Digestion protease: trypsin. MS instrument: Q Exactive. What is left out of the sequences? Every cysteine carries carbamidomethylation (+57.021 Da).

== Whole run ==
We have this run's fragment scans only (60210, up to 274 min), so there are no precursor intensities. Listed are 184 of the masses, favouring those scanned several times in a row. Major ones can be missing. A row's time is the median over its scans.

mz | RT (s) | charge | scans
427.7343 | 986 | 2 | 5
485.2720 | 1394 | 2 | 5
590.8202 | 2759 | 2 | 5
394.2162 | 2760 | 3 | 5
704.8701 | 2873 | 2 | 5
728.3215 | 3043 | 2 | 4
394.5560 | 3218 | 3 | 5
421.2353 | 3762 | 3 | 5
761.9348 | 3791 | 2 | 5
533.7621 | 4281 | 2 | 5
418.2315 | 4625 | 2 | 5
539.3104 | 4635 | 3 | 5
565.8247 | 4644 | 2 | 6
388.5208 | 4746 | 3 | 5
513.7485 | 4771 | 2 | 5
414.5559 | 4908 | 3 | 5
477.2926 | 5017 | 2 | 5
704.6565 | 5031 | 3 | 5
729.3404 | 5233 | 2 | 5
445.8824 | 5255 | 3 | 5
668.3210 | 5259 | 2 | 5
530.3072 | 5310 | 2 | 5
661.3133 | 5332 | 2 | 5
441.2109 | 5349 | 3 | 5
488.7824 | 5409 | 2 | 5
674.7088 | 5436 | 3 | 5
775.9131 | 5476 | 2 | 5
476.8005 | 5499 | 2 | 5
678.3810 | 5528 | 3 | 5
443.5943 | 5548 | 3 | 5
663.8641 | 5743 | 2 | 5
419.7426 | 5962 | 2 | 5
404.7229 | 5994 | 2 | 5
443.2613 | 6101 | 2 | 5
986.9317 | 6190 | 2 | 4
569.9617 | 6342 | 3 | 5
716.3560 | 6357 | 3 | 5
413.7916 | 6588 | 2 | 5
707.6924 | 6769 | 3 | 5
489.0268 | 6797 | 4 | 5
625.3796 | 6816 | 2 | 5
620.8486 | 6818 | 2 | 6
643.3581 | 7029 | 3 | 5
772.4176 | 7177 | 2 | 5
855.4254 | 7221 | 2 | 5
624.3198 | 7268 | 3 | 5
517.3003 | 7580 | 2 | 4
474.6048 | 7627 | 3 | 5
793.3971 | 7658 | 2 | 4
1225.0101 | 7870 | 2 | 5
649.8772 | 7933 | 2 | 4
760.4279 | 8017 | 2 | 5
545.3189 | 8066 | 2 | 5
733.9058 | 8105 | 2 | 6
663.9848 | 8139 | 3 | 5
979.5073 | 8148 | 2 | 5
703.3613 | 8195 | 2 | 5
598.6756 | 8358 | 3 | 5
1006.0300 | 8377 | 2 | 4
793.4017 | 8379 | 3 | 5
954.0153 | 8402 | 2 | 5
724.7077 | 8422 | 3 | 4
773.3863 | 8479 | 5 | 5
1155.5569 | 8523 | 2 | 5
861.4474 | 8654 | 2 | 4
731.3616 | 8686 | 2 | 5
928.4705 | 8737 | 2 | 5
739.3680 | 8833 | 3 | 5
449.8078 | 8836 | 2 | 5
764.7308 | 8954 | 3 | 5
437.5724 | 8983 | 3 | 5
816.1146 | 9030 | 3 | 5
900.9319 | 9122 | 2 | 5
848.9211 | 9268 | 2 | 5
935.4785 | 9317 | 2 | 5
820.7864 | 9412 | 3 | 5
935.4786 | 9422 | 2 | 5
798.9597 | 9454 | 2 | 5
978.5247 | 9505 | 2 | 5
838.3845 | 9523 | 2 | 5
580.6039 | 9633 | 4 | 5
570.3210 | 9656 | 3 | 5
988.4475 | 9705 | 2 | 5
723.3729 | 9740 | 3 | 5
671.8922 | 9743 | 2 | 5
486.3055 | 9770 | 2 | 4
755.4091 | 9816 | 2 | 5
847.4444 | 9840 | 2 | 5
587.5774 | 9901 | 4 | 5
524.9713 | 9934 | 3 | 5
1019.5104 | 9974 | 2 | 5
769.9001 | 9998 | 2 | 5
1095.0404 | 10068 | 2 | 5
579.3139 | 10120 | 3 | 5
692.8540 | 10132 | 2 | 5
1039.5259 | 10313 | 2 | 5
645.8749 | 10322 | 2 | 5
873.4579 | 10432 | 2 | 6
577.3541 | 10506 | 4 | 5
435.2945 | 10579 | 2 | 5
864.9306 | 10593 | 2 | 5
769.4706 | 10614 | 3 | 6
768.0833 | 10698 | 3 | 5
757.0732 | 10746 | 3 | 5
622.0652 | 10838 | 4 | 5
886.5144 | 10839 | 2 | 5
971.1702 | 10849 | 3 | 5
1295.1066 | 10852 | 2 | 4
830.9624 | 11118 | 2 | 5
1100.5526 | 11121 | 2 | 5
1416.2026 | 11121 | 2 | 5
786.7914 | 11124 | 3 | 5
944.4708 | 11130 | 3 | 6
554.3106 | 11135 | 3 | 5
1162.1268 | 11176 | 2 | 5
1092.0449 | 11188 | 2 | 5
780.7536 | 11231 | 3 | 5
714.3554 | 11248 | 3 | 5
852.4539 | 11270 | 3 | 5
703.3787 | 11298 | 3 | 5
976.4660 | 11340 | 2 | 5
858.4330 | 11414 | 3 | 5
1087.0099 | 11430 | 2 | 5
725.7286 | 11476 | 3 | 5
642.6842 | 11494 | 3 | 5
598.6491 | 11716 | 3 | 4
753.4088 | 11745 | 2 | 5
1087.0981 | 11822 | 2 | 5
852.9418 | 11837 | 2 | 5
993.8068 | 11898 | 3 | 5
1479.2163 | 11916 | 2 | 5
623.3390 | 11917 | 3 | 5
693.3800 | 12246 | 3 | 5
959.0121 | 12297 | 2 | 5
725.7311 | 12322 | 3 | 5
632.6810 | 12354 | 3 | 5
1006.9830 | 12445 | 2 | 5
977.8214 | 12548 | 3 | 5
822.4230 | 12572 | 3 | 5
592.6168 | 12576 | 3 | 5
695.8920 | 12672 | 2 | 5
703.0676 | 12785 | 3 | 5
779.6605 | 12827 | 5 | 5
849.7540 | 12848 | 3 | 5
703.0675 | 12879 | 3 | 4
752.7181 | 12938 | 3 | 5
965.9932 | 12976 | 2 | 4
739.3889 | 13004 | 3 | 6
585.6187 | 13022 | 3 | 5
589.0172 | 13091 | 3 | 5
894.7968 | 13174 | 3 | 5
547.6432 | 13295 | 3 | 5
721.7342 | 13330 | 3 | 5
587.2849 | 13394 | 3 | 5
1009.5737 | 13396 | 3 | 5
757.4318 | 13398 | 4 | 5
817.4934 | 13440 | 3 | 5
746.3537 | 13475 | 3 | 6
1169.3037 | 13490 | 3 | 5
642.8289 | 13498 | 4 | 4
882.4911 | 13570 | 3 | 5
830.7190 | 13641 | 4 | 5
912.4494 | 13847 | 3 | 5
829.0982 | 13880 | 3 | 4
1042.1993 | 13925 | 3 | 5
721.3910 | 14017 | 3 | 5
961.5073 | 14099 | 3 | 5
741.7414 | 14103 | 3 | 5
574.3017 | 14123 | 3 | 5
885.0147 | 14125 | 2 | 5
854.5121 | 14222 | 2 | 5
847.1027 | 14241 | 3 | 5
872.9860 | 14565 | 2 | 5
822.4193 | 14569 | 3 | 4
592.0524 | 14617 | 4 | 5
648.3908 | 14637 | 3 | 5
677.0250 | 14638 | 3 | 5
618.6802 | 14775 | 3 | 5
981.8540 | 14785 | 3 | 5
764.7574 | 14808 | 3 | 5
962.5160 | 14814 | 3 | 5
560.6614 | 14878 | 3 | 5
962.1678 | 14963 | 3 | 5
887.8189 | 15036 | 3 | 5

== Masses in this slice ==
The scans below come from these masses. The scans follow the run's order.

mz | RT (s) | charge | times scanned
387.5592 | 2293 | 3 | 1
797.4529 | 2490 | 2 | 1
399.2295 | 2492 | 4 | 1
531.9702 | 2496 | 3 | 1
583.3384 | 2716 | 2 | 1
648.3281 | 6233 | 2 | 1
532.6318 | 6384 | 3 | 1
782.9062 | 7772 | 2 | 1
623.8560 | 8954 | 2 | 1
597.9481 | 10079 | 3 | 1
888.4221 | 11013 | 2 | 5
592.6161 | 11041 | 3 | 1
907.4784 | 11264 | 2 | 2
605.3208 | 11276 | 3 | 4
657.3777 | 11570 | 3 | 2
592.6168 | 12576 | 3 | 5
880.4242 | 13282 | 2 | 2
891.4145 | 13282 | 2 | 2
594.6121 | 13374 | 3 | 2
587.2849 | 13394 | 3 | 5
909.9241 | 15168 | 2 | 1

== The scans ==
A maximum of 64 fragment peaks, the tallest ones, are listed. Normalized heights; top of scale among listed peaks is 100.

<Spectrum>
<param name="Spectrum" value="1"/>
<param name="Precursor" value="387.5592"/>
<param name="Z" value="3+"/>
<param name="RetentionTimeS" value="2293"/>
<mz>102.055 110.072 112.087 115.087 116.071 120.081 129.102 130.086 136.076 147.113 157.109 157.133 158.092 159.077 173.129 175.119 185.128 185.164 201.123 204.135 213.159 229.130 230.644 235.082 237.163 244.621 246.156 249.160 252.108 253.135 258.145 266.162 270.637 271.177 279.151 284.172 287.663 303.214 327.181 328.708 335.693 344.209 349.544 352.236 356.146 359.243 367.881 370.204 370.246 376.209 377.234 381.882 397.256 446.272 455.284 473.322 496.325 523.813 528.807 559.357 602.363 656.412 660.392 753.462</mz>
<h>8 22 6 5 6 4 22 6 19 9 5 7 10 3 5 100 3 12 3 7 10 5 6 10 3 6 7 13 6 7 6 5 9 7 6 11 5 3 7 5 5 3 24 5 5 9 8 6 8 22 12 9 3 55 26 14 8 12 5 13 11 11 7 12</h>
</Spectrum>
Peptide matches: {"NHRPPLSLAR": 0.99}
Assignments:
* 175.119 = y1
* 446.272 = y4
* 455.284 = y8^2
* 349.544 = y9^3
* 110.072 = imm(H)
* 559.357 = y5
* 523.813 = y9^2
* 753.462 = y7
* 377.234 = y7^2
* 656.412 = y6
* 158.092 = y1-17
* 235.082 = b2-17
* 359.243 = y3
* 381.882 = parent-17^3
* 271.177 = y5-18^2
* 246.156 = y2
* 157.133 = LA-28 internal
* 253.135 = b4^2
* 252.108 = b2
* 112.087 = imm(R-17)
* 244.621 = b4-17^2
* 229.130 = y2-17
* 157.109 = y1-18
* 173.129 = LS-28 internal
* 328.708 = y6^2
* 201.123 = LS internal
* 185.128 = LA internal

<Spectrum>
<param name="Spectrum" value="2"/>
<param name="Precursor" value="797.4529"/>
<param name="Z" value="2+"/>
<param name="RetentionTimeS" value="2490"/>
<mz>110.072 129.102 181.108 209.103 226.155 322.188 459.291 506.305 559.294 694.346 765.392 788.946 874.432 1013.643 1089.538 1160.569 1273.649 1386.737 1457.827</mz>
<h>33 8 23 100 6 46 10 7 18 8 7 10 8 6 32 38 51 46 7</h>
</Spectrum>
Peptide matches: {"HADSAVLALKEPSKK": 0.90}
Assignments:
* 209.103 = b2
* 110.072 = imm(H)
* 181.108 = a2
* 559.294 = b11-18^2
* 459.291 = y4
* 788.946 = parent-17^2
* 694.346 = b7
* 129.102 = y1-18
* 765.392 = b8
* 1013.643 = y9

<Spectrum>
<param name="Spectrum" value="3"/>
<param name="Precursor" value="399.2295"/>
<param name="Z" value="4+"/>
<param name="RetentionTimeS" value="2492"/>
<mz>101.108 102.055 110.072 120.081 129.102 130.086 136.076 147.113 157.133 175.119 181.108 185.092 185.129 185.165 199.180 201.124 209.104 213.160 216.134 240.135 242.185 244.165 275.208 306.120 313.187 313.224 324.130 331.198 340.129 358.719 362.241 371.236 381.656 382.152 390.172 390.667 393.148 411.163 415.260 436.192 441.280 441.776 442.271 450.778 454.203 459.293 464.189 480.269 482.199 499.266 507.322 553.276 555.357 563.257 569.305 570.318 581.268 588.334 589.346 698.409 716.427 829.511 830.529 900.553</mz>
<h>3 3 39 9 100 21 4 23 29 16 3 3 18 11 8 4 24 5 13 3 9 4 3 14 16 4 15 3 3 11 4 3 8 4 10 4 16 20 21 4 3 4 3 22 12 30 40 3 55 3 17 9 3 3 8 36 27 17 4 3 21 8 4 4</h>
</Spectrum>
Peptide matches: {"HADSAVLALKEPSKK": 0.99}
Assignments:
* 129.102 = y1-18
* 482.199 = b5
* 464.189 = b5-18
* 110.072 = imm(H)
* 570.318 = y5-18
* 459.293 = y4
* 157.133 = LA-28 internal
* 581.268 = b6
* 209.104 = b2
* 147.113 = y1
* 450.778 = y8^2
* 415.260 = y7^2
* 716.427 = y6
* 130.086 = y1-17
* 411.163 = b4
* 185.129 = LA internal
* 507.322 = y9^2
* 588.334 = y5
* 393.148 = b4-18
* 313.187 = PSK internal
* 324.130 = b3
* 306.120 = b3-18
* 216.134 = SK internal
* 454.203 = a5
* 358.719 = y6^2
* 185.165 = VL-28 internal
* 553.276 = a6
* 242.185 = LK internal
* 829.511 = y7
* 213.160 = VL internal
* 362.241 = y3
* 900.553 = y8
* 313.224 = ALK internal
* 441.776 = y8-18^2
* 275.208 = y2
* 442.271 = y4-17
* 563.257 = b6-18
* 441.280 = y4-18
* 181.108 = a2
* 185.092 = PS internal
* 101.108 = imm(K)
* 102.055 = imm(E)

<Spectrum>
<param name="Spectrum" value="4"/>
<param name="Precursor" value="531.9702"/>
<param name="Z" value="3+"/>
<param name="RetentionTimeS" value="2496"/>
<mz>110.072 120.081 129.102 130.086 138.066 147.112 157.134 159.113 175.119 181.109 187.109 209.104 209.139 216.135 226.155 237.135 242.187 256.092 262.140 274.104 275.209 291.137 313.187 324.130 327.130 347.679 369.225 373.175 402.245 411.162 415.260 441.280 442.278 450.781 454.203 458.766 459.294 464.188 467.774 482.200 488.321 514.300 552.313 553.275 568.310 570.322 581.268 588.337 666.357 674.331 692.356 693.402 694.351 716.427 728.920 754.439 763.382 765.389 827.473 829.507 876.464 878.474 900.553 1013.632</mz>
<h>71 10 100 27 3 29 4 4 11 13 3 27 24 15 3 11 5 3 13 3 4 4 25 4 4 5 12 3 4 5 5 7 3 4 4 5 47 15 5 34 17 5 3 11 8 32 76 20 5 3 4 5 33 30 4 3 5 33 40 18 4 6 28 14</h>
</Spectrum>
Same neutral mass as scan 3, in a different charge state and at about the same time. Recurring here: that scan's y2, y4, y5, y6, y7, y7^2, y8 and y8^2.
Peptide matches: {"HADSAVLALKEPSKK": 0.99}
Assignments:
* 129.102 = y1-18
* 581.268 = b6
* 110.072 = imm(H)
* 459.294 = y4
* 482.200 = b5
* 694.351 = b7
* 765.389 = b8
* 570.322 = y5-18
* 716.427 = y6
* 147.112 = y1
* 900.553 = y8
* 130.086 = y1-17
* 209.104 = b2
* 313.187 = PSK internal
* 588.337 = y5
* 829.507 = y7
* 464.188 = b5-18
* 216.135 = SK internal
* 1013.632 = y9
* 181.109 = a2
* 553.275 = a6
* 568.310 = b11^2
* 441.280 = y4-18
* 878.474 = b9
* 693.402 = y13^2
* 411.162 = b4
* 347.679 = b7^2
* 666.357 = a7
* 242.187 = LK internal
* 415.260 = y7^2
* 728.920 = y14^2
* 275.209 = y2
* 324.130 = b3
* 291.137 = b6^2
* 450.781 = y8^2
* 454.203 = a5
* 274.104 = ADS internal
* 373.175 = DSAV internal
* 256.092 = ADS-18 internal

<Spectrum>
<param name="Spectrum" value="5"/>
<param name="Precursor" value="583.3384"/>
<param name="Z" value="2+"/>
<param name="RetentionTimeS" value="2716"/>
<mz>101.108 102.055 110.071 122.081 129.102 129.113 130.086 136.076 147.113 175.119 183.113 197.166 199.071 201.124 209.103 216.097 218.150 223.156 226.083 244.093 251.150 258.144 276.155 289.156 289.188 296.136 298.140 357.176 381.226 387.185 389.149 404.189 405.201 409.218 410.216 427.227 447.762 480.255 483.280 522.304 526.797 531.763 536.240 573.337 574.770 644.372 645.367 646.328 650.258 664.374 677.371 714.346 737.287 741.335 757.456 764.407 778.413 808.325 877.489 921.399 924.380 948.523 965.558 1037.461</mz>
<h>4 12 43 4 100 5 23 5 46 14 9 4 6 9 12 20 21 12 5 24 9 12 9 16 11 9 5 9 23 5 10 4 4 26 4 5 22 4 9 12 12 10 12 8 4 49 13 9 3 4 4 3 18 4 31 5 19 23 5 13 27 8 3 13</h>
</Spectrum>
Peptide matches: {"ISAHIAANVAAK": 0.99}
Assignments:
* 129.102 = y1-18
* 644.372 = y7
* 147.113 = y1
* 110.071 = imm(H)
* 757.456 = y8
* 409.218 = b4
* 130.086 = y1-17
* 381.226 = a4
* 447.762 = y9^2
* 218.150 = y2
* 223.156 = HI-28 internal
* 209.103 = AH internal
* 522.304 = b5
* 526.797 = y11^2
* 289.188 = y3
* 296.136 = SAH internal
* 483.280 = y10^2
* 251.150 = HI internal
* 201.124 = b2
* 183.113 = b2-18
* 573.337 = y6
* 948.523 = b10
* 877.489 = b9
* 664.374 = b7
* 101.108 = imm(K)
* 965.558 = y10

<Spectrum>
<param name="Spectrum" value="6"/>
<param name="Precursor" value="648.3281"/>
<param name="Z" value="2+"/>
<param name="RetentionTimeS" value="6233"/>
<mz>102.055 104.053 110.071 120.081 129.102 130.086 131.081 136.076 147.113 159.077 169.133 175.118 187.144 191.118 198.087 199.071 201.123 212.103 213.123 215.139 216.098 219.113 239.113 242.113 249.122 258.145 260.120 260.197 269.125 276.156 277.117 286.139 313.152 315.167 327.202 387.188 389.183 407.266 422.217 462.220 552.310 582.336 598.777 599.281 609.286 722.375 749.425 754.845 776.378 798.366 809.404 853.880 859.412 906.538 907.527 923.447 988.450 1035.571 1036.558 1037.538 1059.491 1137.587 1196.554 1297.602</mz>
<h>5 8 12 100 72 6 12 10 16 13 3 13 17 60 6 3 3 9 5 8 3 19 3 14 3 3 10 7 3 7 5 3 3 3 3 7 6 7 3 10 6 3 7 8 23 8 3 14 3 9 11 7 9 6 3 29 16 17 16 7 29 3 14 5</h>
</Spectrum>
Peptide matches: {"SATINSIFGEEK": 0.99}
Assignments:
* 120.081 = imm(F)
* 129.102 = y1-18
* 923.447 = y8
* 609.286 = y5
* 147.113 = y1
* 242.113 = b3-18
* 159.077 = b2
* 131.081 = a2
* 809.404 = y7
* 462.220 = y4
* 722.375 = y6
* 276.156 = y2
* 387.188 = y3-18
* 130.086 = y1-17
* 102.055 = imm(E)
* 258.145 = y2-18
* 1137.587 = y10
* 315.167 = INS internal

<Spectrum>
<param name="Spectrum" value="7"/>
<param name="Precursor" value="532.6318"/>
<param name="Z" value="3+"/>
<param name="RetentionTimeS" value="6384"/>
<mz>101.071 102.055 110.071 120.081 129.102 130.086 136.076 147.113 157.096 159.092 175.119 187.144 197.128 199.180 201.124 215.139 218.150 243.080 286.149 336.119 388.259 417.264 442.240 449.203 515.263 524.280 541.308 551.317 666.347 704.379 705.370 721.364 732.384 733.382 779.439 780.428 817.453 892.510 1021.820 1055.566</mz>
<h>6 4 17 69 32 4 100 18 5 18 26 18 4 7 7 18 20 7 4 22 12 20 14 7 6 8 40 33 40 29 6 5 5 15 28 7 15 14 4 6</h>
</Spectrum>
Peptide matches: {"KANQVYIIDYGLAK": 0.99}
Assignments:
* 136.076 = imm(Y)
* 541.308 = b5
* 666.347 = y6
* 551.317 = y5
* 129.102 = y1-18
* 704.379 = b6
* 779.439 = y7
* 336.119 = DYG internal
* 218.150 = y2
* 147.113 = y1
* 817.453 = b7
* 442.240 = b4
* 892.510 = y8
* 388.259 = y4
* 524.280 = b5-17
* 449.203 = IDYG internal
* 201.124 = y2-17
* 101.071 = imm(Q)
* 1055.566 = y9
* 130.086 = y1-17

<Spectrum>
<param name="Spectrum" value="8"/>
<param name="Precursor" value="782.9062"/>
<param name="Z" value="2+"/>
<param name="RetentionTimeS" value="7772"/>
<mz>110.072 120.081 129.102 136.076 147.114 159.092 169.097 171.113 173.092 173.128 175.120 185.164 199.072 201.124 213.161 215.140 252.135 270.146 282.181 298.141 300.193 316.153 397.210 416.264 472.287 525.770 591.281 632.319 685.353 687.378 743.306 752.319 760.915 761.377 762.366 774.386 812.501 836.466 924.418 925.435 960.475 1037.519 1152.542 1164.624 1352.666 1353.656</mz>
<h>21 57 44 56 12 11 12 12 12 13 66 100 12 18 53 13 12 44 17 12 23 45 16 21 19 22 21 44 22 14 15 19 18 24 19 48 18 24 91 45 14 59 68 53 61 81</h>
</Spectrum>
Peptide matches: {"LVSLDLYECPVTR": 0.99}
Assignments:
* 185.164 = a2
* 924.418 = y7
* 1152.542 = y9
* 175.120 = y1
* 1352.666 = y11
* 1037.519 = y8
* 136.076 = imm(Y)
* 213.161 = b2
* 774.386 = parent-17^2
* 316.153 = SLD internal
* 632.319 = y5
* 300.193 = b3
* 472.287 = y4
* 201.124 = SL internal
* 282.181 = b3-18
* 173.128 = SL-28 internal
* 298.141 = SLD-18 internal

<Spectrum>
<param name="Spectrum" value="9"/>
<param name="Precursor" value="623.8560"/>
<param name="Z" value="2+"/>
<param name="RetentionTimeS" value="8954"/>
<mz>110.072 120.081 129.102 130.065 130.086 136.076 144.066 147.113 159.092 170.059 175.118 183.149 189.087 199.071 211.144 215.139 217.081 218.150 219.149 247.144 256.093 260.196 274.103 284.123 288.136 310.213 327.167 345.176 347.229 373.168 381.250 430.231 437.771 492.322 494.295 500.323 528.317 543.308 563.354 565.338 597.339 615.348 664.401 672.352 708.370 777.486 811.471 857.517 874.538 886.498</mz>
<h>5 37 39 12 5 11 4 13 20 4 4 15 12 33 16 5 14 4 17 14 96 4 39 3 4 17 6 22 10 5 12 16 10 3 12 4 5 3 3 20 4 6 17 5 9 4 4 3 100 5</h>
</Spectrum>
Peptide matches: no peptide assigned

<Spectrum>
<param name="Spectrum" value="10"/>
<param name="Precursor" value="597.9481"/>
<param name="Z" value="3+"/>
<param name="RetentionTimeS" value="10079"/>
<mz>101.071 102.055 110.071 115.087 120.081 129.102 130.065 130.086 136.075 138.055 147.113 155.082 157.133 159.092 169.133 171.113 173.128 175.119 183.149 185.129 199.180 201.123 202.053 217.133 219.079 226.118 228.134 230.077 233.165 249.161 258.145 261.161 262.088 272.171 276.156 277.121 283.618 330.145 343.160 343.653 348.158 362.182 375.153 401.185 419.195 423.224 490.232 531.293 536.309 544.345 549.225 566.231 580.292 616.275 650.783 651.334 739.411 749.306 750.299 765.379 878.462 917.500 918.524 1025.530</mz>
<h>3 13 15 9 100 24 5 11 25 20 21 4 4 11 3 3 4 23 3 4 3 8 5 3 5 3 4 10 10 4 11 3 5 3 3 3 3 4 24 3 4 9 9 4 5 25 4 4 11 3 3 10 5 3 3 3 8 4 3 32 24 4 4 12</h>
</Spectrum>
Peptide matches: {"AM(ox)SIM(ox)NSFINDIFEK": 0.99}
Assignments:
* 120.081 = imm(F)
* 765.379 = y6
* 423.224 = y3
* 129.102 = y1-18
* 878.462 = y7
* 343.160 = IND internal
* 147.113 = y1
* 102.055 = imm(E)
* 1025.530 = y8
* 130.086 = y1-17
* 536.309 = y4
* 258.145 = y2-18
* 566.231 = b5
* 230.077 = ND internal
* 233.165 = FI-28 internal
* 201.123 = SI internal
* 419.195 = b4
* 262.088 = M(ox)N internal
* 219.079 = b2
* 155.082 = b2-64
* 490.232 = FIND internal
* 401.185 = b4-18
* 228.134 = IN internal
* 348.158 = M(ox)SI internal
* 173.128 = SI-28 internal
* 330.145 = M(ox)SI-18 internal
* 651.334 = y5
* 276.156 = y2
* 616.275 = b6-64
* 261.161 = FI internal
* 277.121 = FE internal

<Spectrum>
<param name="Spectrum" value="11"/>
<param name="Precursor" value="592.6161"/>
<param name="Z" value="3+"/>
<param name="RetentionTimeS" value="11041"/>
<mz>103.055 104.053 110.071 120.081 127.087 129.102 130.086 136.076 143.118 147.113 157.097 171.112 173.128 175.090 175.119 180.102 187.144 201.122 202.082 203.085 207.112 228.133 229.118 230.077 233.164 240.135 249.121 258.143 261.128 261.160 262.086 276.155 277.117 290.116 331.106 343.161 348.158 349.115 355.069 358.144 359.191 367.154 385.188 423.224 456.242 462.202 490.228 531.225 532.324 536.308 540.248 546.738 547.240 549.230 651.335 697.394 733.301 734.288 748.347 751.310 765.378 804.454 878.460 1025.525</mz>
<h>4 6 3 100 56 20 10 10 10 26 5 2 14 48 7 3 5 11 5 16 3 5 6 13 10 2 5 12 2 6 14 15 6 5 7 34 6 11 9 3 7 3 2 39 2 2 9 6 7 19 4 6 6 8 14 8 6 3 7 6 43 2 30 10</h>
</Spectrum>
Relative to scan 10, this peptide measures about 16.00 Da lighter. Shared peaks include that scan's y1, y2, y3, y4, y5, y6, y7 and y8. Shifted by that mass: scan 10's b2 to 203.085.
Peptide matches: {"AMSIM(ox)NSFINDIFEK": 0.99}
Assignments:
* 120.081 = imm(F)
* 175.090 = a2
* 765.378 = y6
* 423.224 = y3
* 343.161 = IND internal
* 878.460 = y7
* 147.113 = y1
* 129.102 = y1-18
* 536.308 = y4
* 203.085 = b2
* 276.155 = y2
* 651.335 = y5
* 262.086 = M(ox)N internal
* 173.128 = SI-28 internal
* 230.077 = ND internal
* 258.143 = y2-18
* 201.122 = SI internal
* 349.115 = M(ox)NS internal
* 1025.525 = y8
* 130.086 = y1-17
* 233.164 = FI-28 internal
* 490.228 = FIND internal
* 748.347 = y6-17
* 331.106 = M(ox)NS-18 internal
* 751.310 = b7
* 104.053 = imm(M)
* 277.117 = FE internal
* 348.158 = SIM(ox) internal
* 229.118 = DI internal
* 261.160 = FI internal
* 733.301 = b7-18
* 290.116 = b3
* 249.121 = FE-28 internal
* 202.082 = NS internal
* 228.133 = IN internal
* 734.288 = b7-17
* 462.202 = SIM(ox)N internal
* 385.188 = b4-18
* 261.128 = IM(ox) internal
* 456.242 = INDI internal

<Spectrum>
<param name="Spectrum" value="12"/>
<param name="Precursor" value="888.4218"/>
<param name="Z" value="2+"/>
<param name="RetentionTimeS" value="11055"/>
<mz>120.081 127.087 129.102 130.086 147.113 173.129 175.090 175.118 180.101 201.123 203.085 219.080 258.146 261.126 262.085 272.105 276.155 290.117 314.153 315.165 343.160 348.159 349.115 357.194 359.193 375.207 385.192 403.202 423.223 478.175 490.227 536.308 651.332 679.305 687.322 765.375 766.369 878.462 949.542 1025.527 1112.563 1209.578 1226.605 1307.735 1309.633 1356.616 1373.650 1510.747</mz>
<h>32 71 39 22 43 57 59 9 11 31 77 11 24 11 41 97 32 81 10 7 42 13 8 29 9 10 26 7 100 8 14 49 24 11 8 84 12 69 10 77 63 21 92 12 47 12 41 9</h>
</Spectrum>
Same neutral mass as scan 11, at another charge and at about the same time. Recurring here: that scan's y1, y2, y3, y4, y5, y6, y7 and y8.
Peptide matches: {"AMSIM(ox)NSFINDIFEK": 0.99}
Assignments:
* 423.223 = y3
* 272.105 = b3-18
* 1226.605 = y10
* 765.375 = y6
* 290.117 = b3
* 1025.527 = y8
* 203.085 = b2
* 878.462 = y7
* 1112.563 = y9
* 175.090 = a2
* 173.129 = SI-28 internal
* 536.308 = y4
* 147.113 = y1
* 343.160 = IND internal
* 262.085 = M(ox)N internal
* 1373.650 = y11
* 129.102 = y1-18
* 276.155 = y2
* 120.081 = imm(F)
* 201.123 = SI internal
* 385.192 = b4-18
* 258.146 = y2-18
* 651.332 = y5
* 130.086 = y1-17
* 1209.578 = y10-17
* 490.227 = FIND internal
* 348.159 = SIM(ox) internal
* 1356.616 = y11-17
* 219.080 = MS internal
* 261.126 = IM(ox) internal
* 375.207 = a4
* 349.115 = M(ox)NS internal
* 687.322 = y11^2
* 403.202 = b4

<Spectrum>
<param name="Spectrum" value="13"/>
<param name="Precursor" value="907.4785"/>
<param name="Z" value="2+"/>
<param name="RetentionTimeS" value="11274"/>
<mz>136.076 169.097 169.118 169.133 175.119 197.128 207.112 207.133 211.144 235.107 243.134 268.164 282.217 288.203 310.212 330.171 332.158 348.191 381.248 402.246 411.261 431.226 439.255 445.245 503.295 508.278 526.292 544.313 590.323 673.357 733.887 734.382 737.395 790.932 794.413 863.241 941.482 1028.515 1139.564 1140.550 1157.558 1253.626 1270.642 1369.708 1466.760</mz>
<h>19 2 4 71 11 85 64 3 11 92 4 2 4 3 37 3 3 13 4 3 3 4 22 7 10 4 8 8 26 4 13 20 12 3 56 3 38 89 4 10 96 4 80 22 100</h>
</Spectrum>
Peptide matches: {"AYLPVIESFGFSSQLR": 0.99}
Assignments:
* 1466.760 = y13
* 1157.558 = y10
* 235.107 = b2
* 1028.515 = y9
* 197.128 = PV internal
* 1270.642 = y11
* 169.133 = PV-28 internal
* 207.112 = a2
* 794.413 = y7
* 941.482 = y8
* 310.212 = LPV internal
* 590.323 = y5
* 439.255 = PVIE internal
* 1369.708 = y12
* 734.382 = y13^2 13C
* 136.076 = imm(Y)
* 733.887 = y13^2
* 348.191 = b3
* 737.395 = y6
* 211.144 = LP internal
* 175.119 = y1
* 503.295 = y4
* 544.313 = b5
* 445.245 = b4
* 673.357 = PVIESF internal
* 243.134 = IE internal
* 1253.626 = y11-17
* 288.203 = y2

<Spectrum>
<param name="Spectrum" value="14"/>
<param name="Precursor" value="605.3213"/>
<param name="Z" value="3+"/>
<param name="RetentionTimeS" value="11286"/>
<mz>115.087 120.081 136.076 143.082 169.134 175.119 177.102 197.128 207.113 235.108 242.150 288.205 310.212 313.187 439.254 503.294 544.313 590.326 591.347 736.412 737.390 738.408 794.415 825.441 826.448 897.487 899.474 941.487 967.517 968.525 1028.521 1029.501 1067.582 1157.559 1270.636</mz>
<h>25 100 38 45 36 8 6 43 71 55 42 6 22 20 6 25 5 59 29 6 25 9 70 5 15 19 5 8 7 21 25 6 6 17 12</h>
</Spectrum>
Same neutral mass as scan 13, at another charge and at about the same time. Recurring here: scan 13's y4, y5, y6, y7, y8, y9, y10 and y11.
Peptide matches: {"AYLPVIESFGFSSQLR": 0.99}
Assignments:
* 120.081 = imm(F)
* 207.113 = a2
* 794.415 = y7
* 590.326 = y5
* 235.108 = b2
* 197.128 = PV internal
* 242.150 = QL internal
* 136.076 = imm(Y)
* 169.134 = PV-28 internal
* 1028.521 = y9
* 737.390 = y6
* 503.294 = y4
* 310.212 = LPV internal
* 1157.559 = y10
* 1270.636 = y11
* 175.119 = y1
* 941.487 = y8
* 439.254 = PVIE internal
* 288.205 = y2
* 544.313 = b5

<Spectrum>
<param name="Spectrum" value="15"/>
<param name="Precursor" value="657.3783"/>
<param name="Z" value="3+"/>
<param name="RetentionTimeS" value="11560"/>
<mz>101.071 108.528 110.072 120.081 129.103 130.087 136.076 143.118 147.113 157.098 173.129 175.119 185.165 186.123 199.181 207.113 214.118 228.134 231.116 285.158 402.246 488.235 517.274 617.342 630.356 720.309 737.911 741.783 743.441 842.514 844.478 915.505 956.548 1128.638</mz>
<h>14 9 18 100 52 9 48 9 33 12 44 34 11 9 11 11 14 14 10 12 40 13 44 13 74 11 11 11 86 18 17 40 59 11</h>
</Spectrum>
Peptide matches: {"KFNLNVQAVNVLLDNIR": 0.99}
Assignments:
* 120.081 = imm(F)
* 743.441 = y6
* 630.356 = y5
* 956.548 = y8
* 517.274 = y4
* 402.246 = y3
* 915.505 = b8
* 175.119 = y1
* 842.514 = y7
* 844.478 = b7
* 214.118 = NV internal
* 228.134 = NL internal
* 101.071 = imm(Q)
* 617.342 = b5
* 285.158 = AVN internal
* 186.123 = NV-28 internal

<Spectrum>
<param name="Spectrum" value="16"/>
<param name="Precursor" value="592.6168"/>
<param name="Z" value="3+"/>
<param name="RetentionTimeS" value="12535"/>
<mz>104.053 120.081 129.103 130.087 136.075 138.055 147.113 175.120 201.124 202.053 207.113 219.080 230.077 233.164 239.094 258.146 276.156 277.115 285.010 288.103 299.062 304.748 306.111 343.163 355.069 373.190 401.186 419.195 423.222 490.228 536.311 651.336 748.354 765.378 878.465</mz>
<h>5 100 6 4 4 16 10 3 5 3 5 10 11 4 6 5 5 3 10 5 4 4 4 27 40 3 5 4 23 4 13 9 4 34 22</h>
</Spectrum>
Same neutral mass as scan 12, at another charge, but 25 min later. A modification may sit on another residue here, which would move the fragments between the two sites. The peaks in common include scan 12's y1, y2, y3, y4, y5, y6 and y7.
Peptide matches: {"AM(ox)SIMNSFINDIFEK": 0.99}
Assignments:
* 120.081 = imm(F)
* 765.378 = y6
* 343.163 = IND internal
* 423.222 = y3
* 878.465 = y7
* 536.311 = y4
* 230.077 = ND internal
* 147.113 = y1
* 219.080 = b2
* 651.336 = y5
* 129.103 = y1-18
* 201.124 = SI internal
* 288.103 = b3-18
* 258.146 = y2-18
* 401.186 = b4-18
* 104.053 = imm(M)
* 276.156 = y2
* 490.228 = FIND internal
* 130.087 = y1-17
* 748.354 = y6-17
* 419.195 = b4
* 306.111 = b3

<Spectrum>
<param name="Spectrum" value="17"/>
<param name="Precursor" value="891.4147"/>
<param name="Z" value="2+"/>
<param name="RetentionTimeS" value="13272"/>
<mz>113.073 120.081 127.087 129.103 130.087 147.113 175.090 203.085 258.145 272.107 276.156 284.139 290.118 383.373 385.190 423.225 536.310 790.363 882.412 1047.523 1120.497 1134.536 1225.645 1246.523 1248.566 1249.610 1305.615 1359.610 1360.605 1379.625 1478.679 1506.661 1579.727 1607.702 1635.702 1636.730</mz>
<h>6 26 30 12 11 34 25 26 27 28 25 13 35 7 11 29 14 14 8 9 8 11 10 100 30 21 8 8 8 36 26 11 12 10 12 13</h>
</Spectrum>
Compared with scan 12, this peptide measures about 5.99 Da heavier. The peaks in common include that scan's b2, b3, y1, y2, y3 and y4. Moved by the same mass: scan 12's y11 to 1379.625.
Peptide matches: {"AMSIMNSFINDIFEK and a sodium ion in place of a proton (+21.982 Da), position not fixed by the fragments": 0.90}
Assignments:
* 1246.523 = b11
* 1379.625 = y11
* 290.118 = b3
* 147.113 = y1
* 1248.566 = y10
* 423.225 = y3
* 272.107 = b3-18
* 258.145 = y2-18
* 203.085 = b2
* 120.081 = imm(F)
* 1478.679 = a13
* 276.156 = y2
* 175.090 = a2
* 536.310 = y4
* 790.363 = y13^2
* 1579.727 = y13
* 1635.702 = b14
* 129.103 = y1-18
* 1134.536 = y9
* 130.087 = y1-17
* 1506.661 = b13
* 385.190 = b4-18
* 1047.523 = y8
* 1360.605 = b12 13C
* 1359.610 = b12
* 882.412 = parent-18^2

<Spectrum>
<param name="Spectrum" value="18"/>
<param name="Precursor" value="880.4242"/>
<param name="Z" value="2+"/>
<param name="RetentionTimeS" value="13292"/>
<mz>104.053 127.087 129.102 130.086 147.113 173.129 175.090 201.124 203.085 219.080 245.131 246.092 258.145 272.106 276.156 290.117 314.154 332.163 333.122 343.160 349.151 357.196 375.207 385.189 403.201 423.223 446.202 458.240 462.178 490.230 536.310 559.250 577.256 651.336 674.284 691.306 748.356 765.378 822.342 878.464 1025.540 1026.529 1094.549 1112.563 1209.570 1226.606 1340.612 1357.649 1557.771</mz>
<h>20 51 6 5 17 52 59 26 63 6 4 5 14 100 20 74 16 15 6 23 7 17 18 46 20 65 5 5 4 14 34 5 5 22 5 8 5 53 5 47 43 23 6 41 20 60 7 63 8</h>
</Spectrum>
Against scan 11, the neutral mass is about 15.99 Da lighter. The peaks in common include that scan's y1, y2, y3, y4, y5, y6, y7 and y8.
Peptide matches: {"AMSIMNSFINDIFEK": 0.99}
Assignments:
* 272.106 = b3-18
* 290.117 = b3
* 423.223 = y3
* 203.085 = b2
* 1357.649 = y11
* 1226.606 = y10
* 175.090 = a2
* 765.378 = y6
* 173.129 = SI-28 internal
* 878.464 = y7
* 385.189 = b4-18
* 1025.540 = y8
* 1112.563 = y9
* 536.310 = y4
* 201.124 = SI internal
* 343.160 = IND internal
* 651.336 = y5
* 276.156 = y2
* 1209.570 = y10-17
* 104.053 = imm(M)
* 403.201 = b4
* 375.207 = a4
* 147.113 = y1
* 314.154 = MSI-18 internal
* 332.163 = MSI internal
* 258.145 = y2-18
* 490.230 = FIND internal
* 1557.771 = y13
* 1340.612 = y11-17
* 349.151 = NSF internal
* 219.080 = MS internal
* 129.102 = y1-18
* 333.122 = MNS internal
* 1094.549 = y9-18
* 130.086 = y1-17
* 246.092 = MN internal
* 748.356 = y6-17
* 245.131 = IM internal

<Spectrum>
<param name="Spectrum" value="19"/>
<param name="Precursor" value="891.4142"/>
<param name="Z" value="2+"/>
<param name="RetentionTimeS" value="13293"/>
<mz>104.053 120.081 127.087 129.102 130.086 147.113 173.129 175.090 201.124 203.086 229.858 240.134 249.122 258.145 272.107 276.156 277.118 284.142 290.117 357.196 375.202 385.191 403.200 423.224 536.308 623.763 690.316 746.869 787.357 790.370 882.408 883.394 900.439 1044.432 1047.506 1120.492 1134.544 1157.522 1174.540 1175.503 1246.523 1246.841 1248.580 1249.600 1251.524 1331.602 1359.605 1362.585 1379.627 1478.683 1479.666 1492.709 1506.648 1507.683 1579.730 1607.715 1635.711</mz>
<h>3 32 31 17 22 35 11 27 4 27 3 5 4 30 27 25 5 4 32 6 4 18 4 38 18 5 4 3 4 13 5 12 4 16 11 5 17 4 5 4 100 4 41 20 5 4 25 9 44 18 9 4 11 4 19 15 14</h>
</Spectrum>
Same precursor as scan 17 and at about the same time. Recurring here: that scan's y3, y4, y8, y9, y10, y11, y13 and y13^2.
Peptide matches: {"AMSIMNSFINDIFEK and a sodium ion in place of a proton (+21.982 Da), position not fixed by the fragments": 0.90}
Assignments:
* 1246.523 = b11
* 1379.627 = y11
* 1248.580 = y10
* 423.224 = y3
* 147.113 = y1
* 290.117 = b3
* 120.081 = imm(F)
* 258.145 = y2-18
* 175.090 = a2
* 272.107 = b3-18
* 203.086 = b2
* 276.156 = y2
* 1359.605 = b12
* 130.086 = y1-17
* 1579.730 = y13
* 536.308 = y4
* 385.191 = b4-18
* 1134.544 = y9
* 129.102 = y1-18
* 1607.715 = a14
* 1635.711 = b14
* 790.370 = y13^2
* 1047.506 = y8
* 173.129 = SI-28 internal
* 1362.585 = y11-17
* 277.118 = FE internal
* 882.408 = parent-18^2
* 249.122 = FE-28 internal
* 900.439 = y7
* 403.200 = b4
* 787.357 = y6
* 690.316 = y11^2
* 1492.709 = y12
* 375.202 = FIN internal
* 201.124 = SI internal
* 1331.602 = a12
* 746.869 = y12^2
* 104.053 = imm(M)

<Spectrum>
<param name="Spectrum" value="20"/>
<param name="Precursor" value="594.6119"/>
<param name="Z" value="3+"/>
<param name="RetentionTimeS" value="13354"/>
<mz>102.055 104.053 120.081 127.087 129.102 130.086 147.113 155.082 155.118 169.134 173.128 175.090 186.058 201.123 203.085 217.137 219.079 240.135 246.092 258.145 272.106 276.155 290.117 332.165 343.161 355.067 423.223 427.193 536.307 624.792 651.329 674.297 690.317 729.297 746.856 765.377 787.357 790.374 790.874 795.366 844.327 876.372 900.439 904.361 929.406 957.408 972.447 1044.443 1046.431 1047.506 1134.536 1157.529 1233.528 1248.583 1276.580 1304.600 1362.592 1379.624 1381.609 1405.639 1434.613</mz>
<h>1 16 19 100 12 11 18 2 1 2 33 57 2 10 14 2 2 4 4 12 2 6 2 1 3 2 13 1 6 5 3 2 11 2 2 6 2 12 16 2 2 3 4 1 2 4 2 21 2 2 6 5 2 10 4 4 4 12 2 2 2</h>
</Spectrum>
Same neutral mass as scan 19, at another charge. The peaks in common include that scan's y7, y8, y9, y10, y11, y11^2, y12^2 and y13^2.
Peptide matches: {"AMSIMNSFINDIFEK, carrying a sodium ion in place of a proton (+21.982 Da) at an undetermined site": 0.90}
Assignments:
* 175.090 = a2
* 173.128 = SI-28 internal
* 120.081 = imm(F)
* 147.113 = y1
* 104.053 = imm(M)
* 790.874 = y13^2 13C
* 203.085 = b2
* 423.223 = y3
* 258.145 = y2-18
* 790.374 = y13^2
* 129.102 = y1-18
* 1379.624 = y11
* 130.086 = y1-17
* 690.317 = y11^2
* 1248.583 = y10
* 201.123 = SI internal
* 276.155 = y2
* 1134.536 = y9
* 536.307 = y4
* 624.792 = y10^2
* 246.092 = MN internal
* 900.439 = y7
* 1362.592 = y11-17
* 1047.506 = y8
* 272.106 = b3-18
* 290.117 = b3
* 746.856 = y12^2
* 787.357 = y6
* 219.079 = MS internal
* 102.055 = imm(E)
* 332.165 = MSI internal

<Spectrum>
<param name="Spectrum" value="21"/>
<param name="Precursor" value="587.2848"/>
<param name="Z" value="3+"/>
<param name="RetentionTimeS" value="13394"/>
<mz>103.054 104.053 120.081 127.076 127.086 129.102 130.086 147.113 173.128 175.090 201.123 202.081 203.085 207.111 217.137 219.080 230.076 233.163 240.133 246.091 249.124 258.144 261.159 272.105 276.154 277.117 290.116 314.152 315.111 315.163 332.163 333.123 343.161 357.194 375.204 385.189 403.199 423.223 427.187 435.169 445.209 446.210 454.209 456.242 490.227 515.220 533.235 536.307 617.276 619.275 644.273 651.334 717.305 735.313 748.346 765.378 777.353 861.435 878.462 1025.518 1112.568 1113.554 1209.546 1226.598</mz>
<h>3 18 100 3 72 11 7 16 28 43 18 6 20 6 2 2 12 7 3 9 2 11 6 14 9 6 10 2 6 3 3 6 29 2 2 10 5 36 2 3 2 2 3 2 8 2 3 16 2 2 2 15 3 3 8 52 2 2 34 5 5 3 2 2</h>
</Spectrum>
Same neutral mass as scan 18, at another charge, but 2 min later. The peaks in common include scan 18's y3, y4, y5, y6, y7, y8, y9 and y10.
Peptide matches: {"AMSIMNSFINDIFEK": 0.99}
Assignments:
* 120.081 = imm(F)
* 765.378 = y6
* 175.090 = a2
* 423.223 = y3
* 878.462 = y7
* 343.161 = IND internal
* 173.128 = SI-28 internal
* 203.085 = b2
* 104.053 = imm(M)
* 201.123 = SI internal
* 147.113 = y1
* 536.307 = y4
* 651.334 = y5
* 272.105 = b3-18
* 230.076 = ND internal
* 258.144 = y2-18
* 129.102 = y1-18
* 385.189 = b4-18
* 290.116 = b3
* 276.154 = y2
* 246.091 = MN internal
* 490.227 = FIND internal
* 748.346 = y6-17
* 130.086 = y1-17
* 233.163 = FI-28 internal
* 333.123 = MNS internal
* 202.081 = NS internal
* 315.111 = MNS-18 internal
* 261.159 = FI internal
* 277.117 = FE internal
* 1025.518 = y8
* 1112.568 = y9
* 403.199 = b4
* 717.305 = b7-18
* 735.313 = b7
* 332.163 = MSI internal
* 249.124 = FE-28 internal
* 861.435 = y7-17
* 314.152 = MSI-18 internal
* 1226.598 = y10
* 375.204 = a4
* 219.080 = MS internal
* 456.242 = INDI internal

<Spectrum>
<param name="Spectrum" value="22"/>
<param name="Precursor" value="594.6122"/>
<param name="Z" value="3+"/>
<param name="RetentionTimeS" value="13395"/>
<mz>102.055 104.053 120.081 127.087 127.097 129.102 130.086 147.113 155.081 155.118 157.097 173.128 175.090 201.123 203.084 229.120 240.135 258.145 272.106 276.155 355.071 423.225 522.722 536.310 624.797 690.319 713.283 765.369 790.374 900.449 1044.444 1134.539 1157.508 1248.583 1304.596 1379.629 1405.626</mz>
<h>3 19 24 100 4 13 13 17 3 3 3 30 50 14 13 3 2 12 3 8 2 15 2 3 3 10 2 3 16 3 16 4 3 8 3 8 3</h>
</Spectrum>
The same neutral mass as scan 17, in a different charge state, but 2 min later. Recurring here: scan 17's y1, y2, y3, y4, y9, y10, y11 and y13^2.
Peptide matches: {"AMSIMNSFINDIFEK with a sodium ion in place of a proton (+21.982 Da) (unlocalised)": 0.90}
Assignments:
* 175.090 = a2
* 173.128 = SI-28 internal
* 120.081 = imm(F)
* 104.053 = imm(M)
* 147.113 = y1
* 790.374 = y13^2
* 423.225 = y3
* 201.123 = SI internal
* 129.102 = y1-18
* 130.086 = y1-17
* 203.084 = b2
* 258.145 = y2-18
* 690.319 = y11^2
* 1379.629 = y11
* 276.155 = y2
* 1248.583 = y10
* 1134.539 = y9
* 624.797 = y10^2
* 900.449 = y7
* 536.310 = y4
* 102.055 = imm(E)
* 272.106 = b3-18

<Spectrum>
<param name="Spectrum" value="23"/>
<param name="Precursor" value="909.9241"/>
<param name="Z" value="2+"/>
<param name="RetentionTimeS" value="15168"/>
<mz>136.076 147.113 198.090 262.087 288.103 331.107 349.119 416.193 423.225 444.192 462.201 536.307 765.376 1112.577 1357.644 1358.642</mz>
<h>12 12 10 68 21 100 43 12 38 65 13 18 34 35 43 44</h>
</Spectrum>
Against scan 10, this peptide measures about 27.01 Da heavier. Shared peaks include scan 10's y1, y3, y4 and y6.
Peptide matches: {"(carb)-AM(ox)SIMNSFINDIFEK": 0.90}
Assignments:
* 331.107 = b3-18
* 262.087 = b2
* 444.192 = b4-18
* 1358.642 = y11 13C
* 349.119 = b3
* 1357.644 = y11
* 423.225 = y3
* 765.376 = y6
* 536.307 = y4
* 462.201 = b4
* 147.113 = y1

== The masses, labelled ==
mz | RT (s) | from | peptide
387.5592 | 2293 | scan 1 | NHRPPLSLAR
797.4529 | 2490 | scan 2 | HADSAVLALKEPSKK
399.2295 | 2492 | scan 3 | HADSAVLALKEPSKK
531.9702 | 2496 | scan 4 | HADSAVLALKEPSKK
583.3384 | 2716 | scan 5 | ISAHIAANVAAK
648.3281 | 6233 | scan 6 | SATINSIFGEEK
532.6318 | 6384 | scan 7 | KANQVYIIDYGLAK
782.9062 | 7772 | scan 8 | LVSLDLYECPVTR
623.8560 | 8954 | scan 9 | not assigned
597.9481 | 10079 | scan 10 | AM(ox)SIM(ox)NSFINDIFEK
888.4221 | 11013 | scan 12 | AMSIM(ox)NSFINDIFEK
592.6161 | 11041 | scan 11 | AMSIM(ox)NSFINDIFEK
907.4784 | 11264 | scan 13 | AYLPVIESFGFSSQLR
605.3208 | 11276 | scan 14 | AYLPVIESFGFSSQLR
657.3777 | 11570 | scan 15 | KFNLNVQAVNVLLDNIR
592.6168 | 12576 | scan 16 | AM(ox)SIMNSFINDIFEK
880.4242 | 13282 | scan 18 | AMSIMNSFINDIFEK
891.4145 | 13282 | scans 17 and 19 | AMSIMNSFINDIFEK + a sodium ion in place of a proton (+21.982 Da) (site open)
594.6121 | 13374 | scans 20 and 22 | AMSIMNSFINDIFEK + a sodium ion in place of a proton (+21.982 Da) (site open)
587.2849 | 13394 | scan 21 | AMSIMNSFINDIFEK
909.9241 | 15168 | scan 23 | (carb)-AM(ox)SIMNSFINDIFEK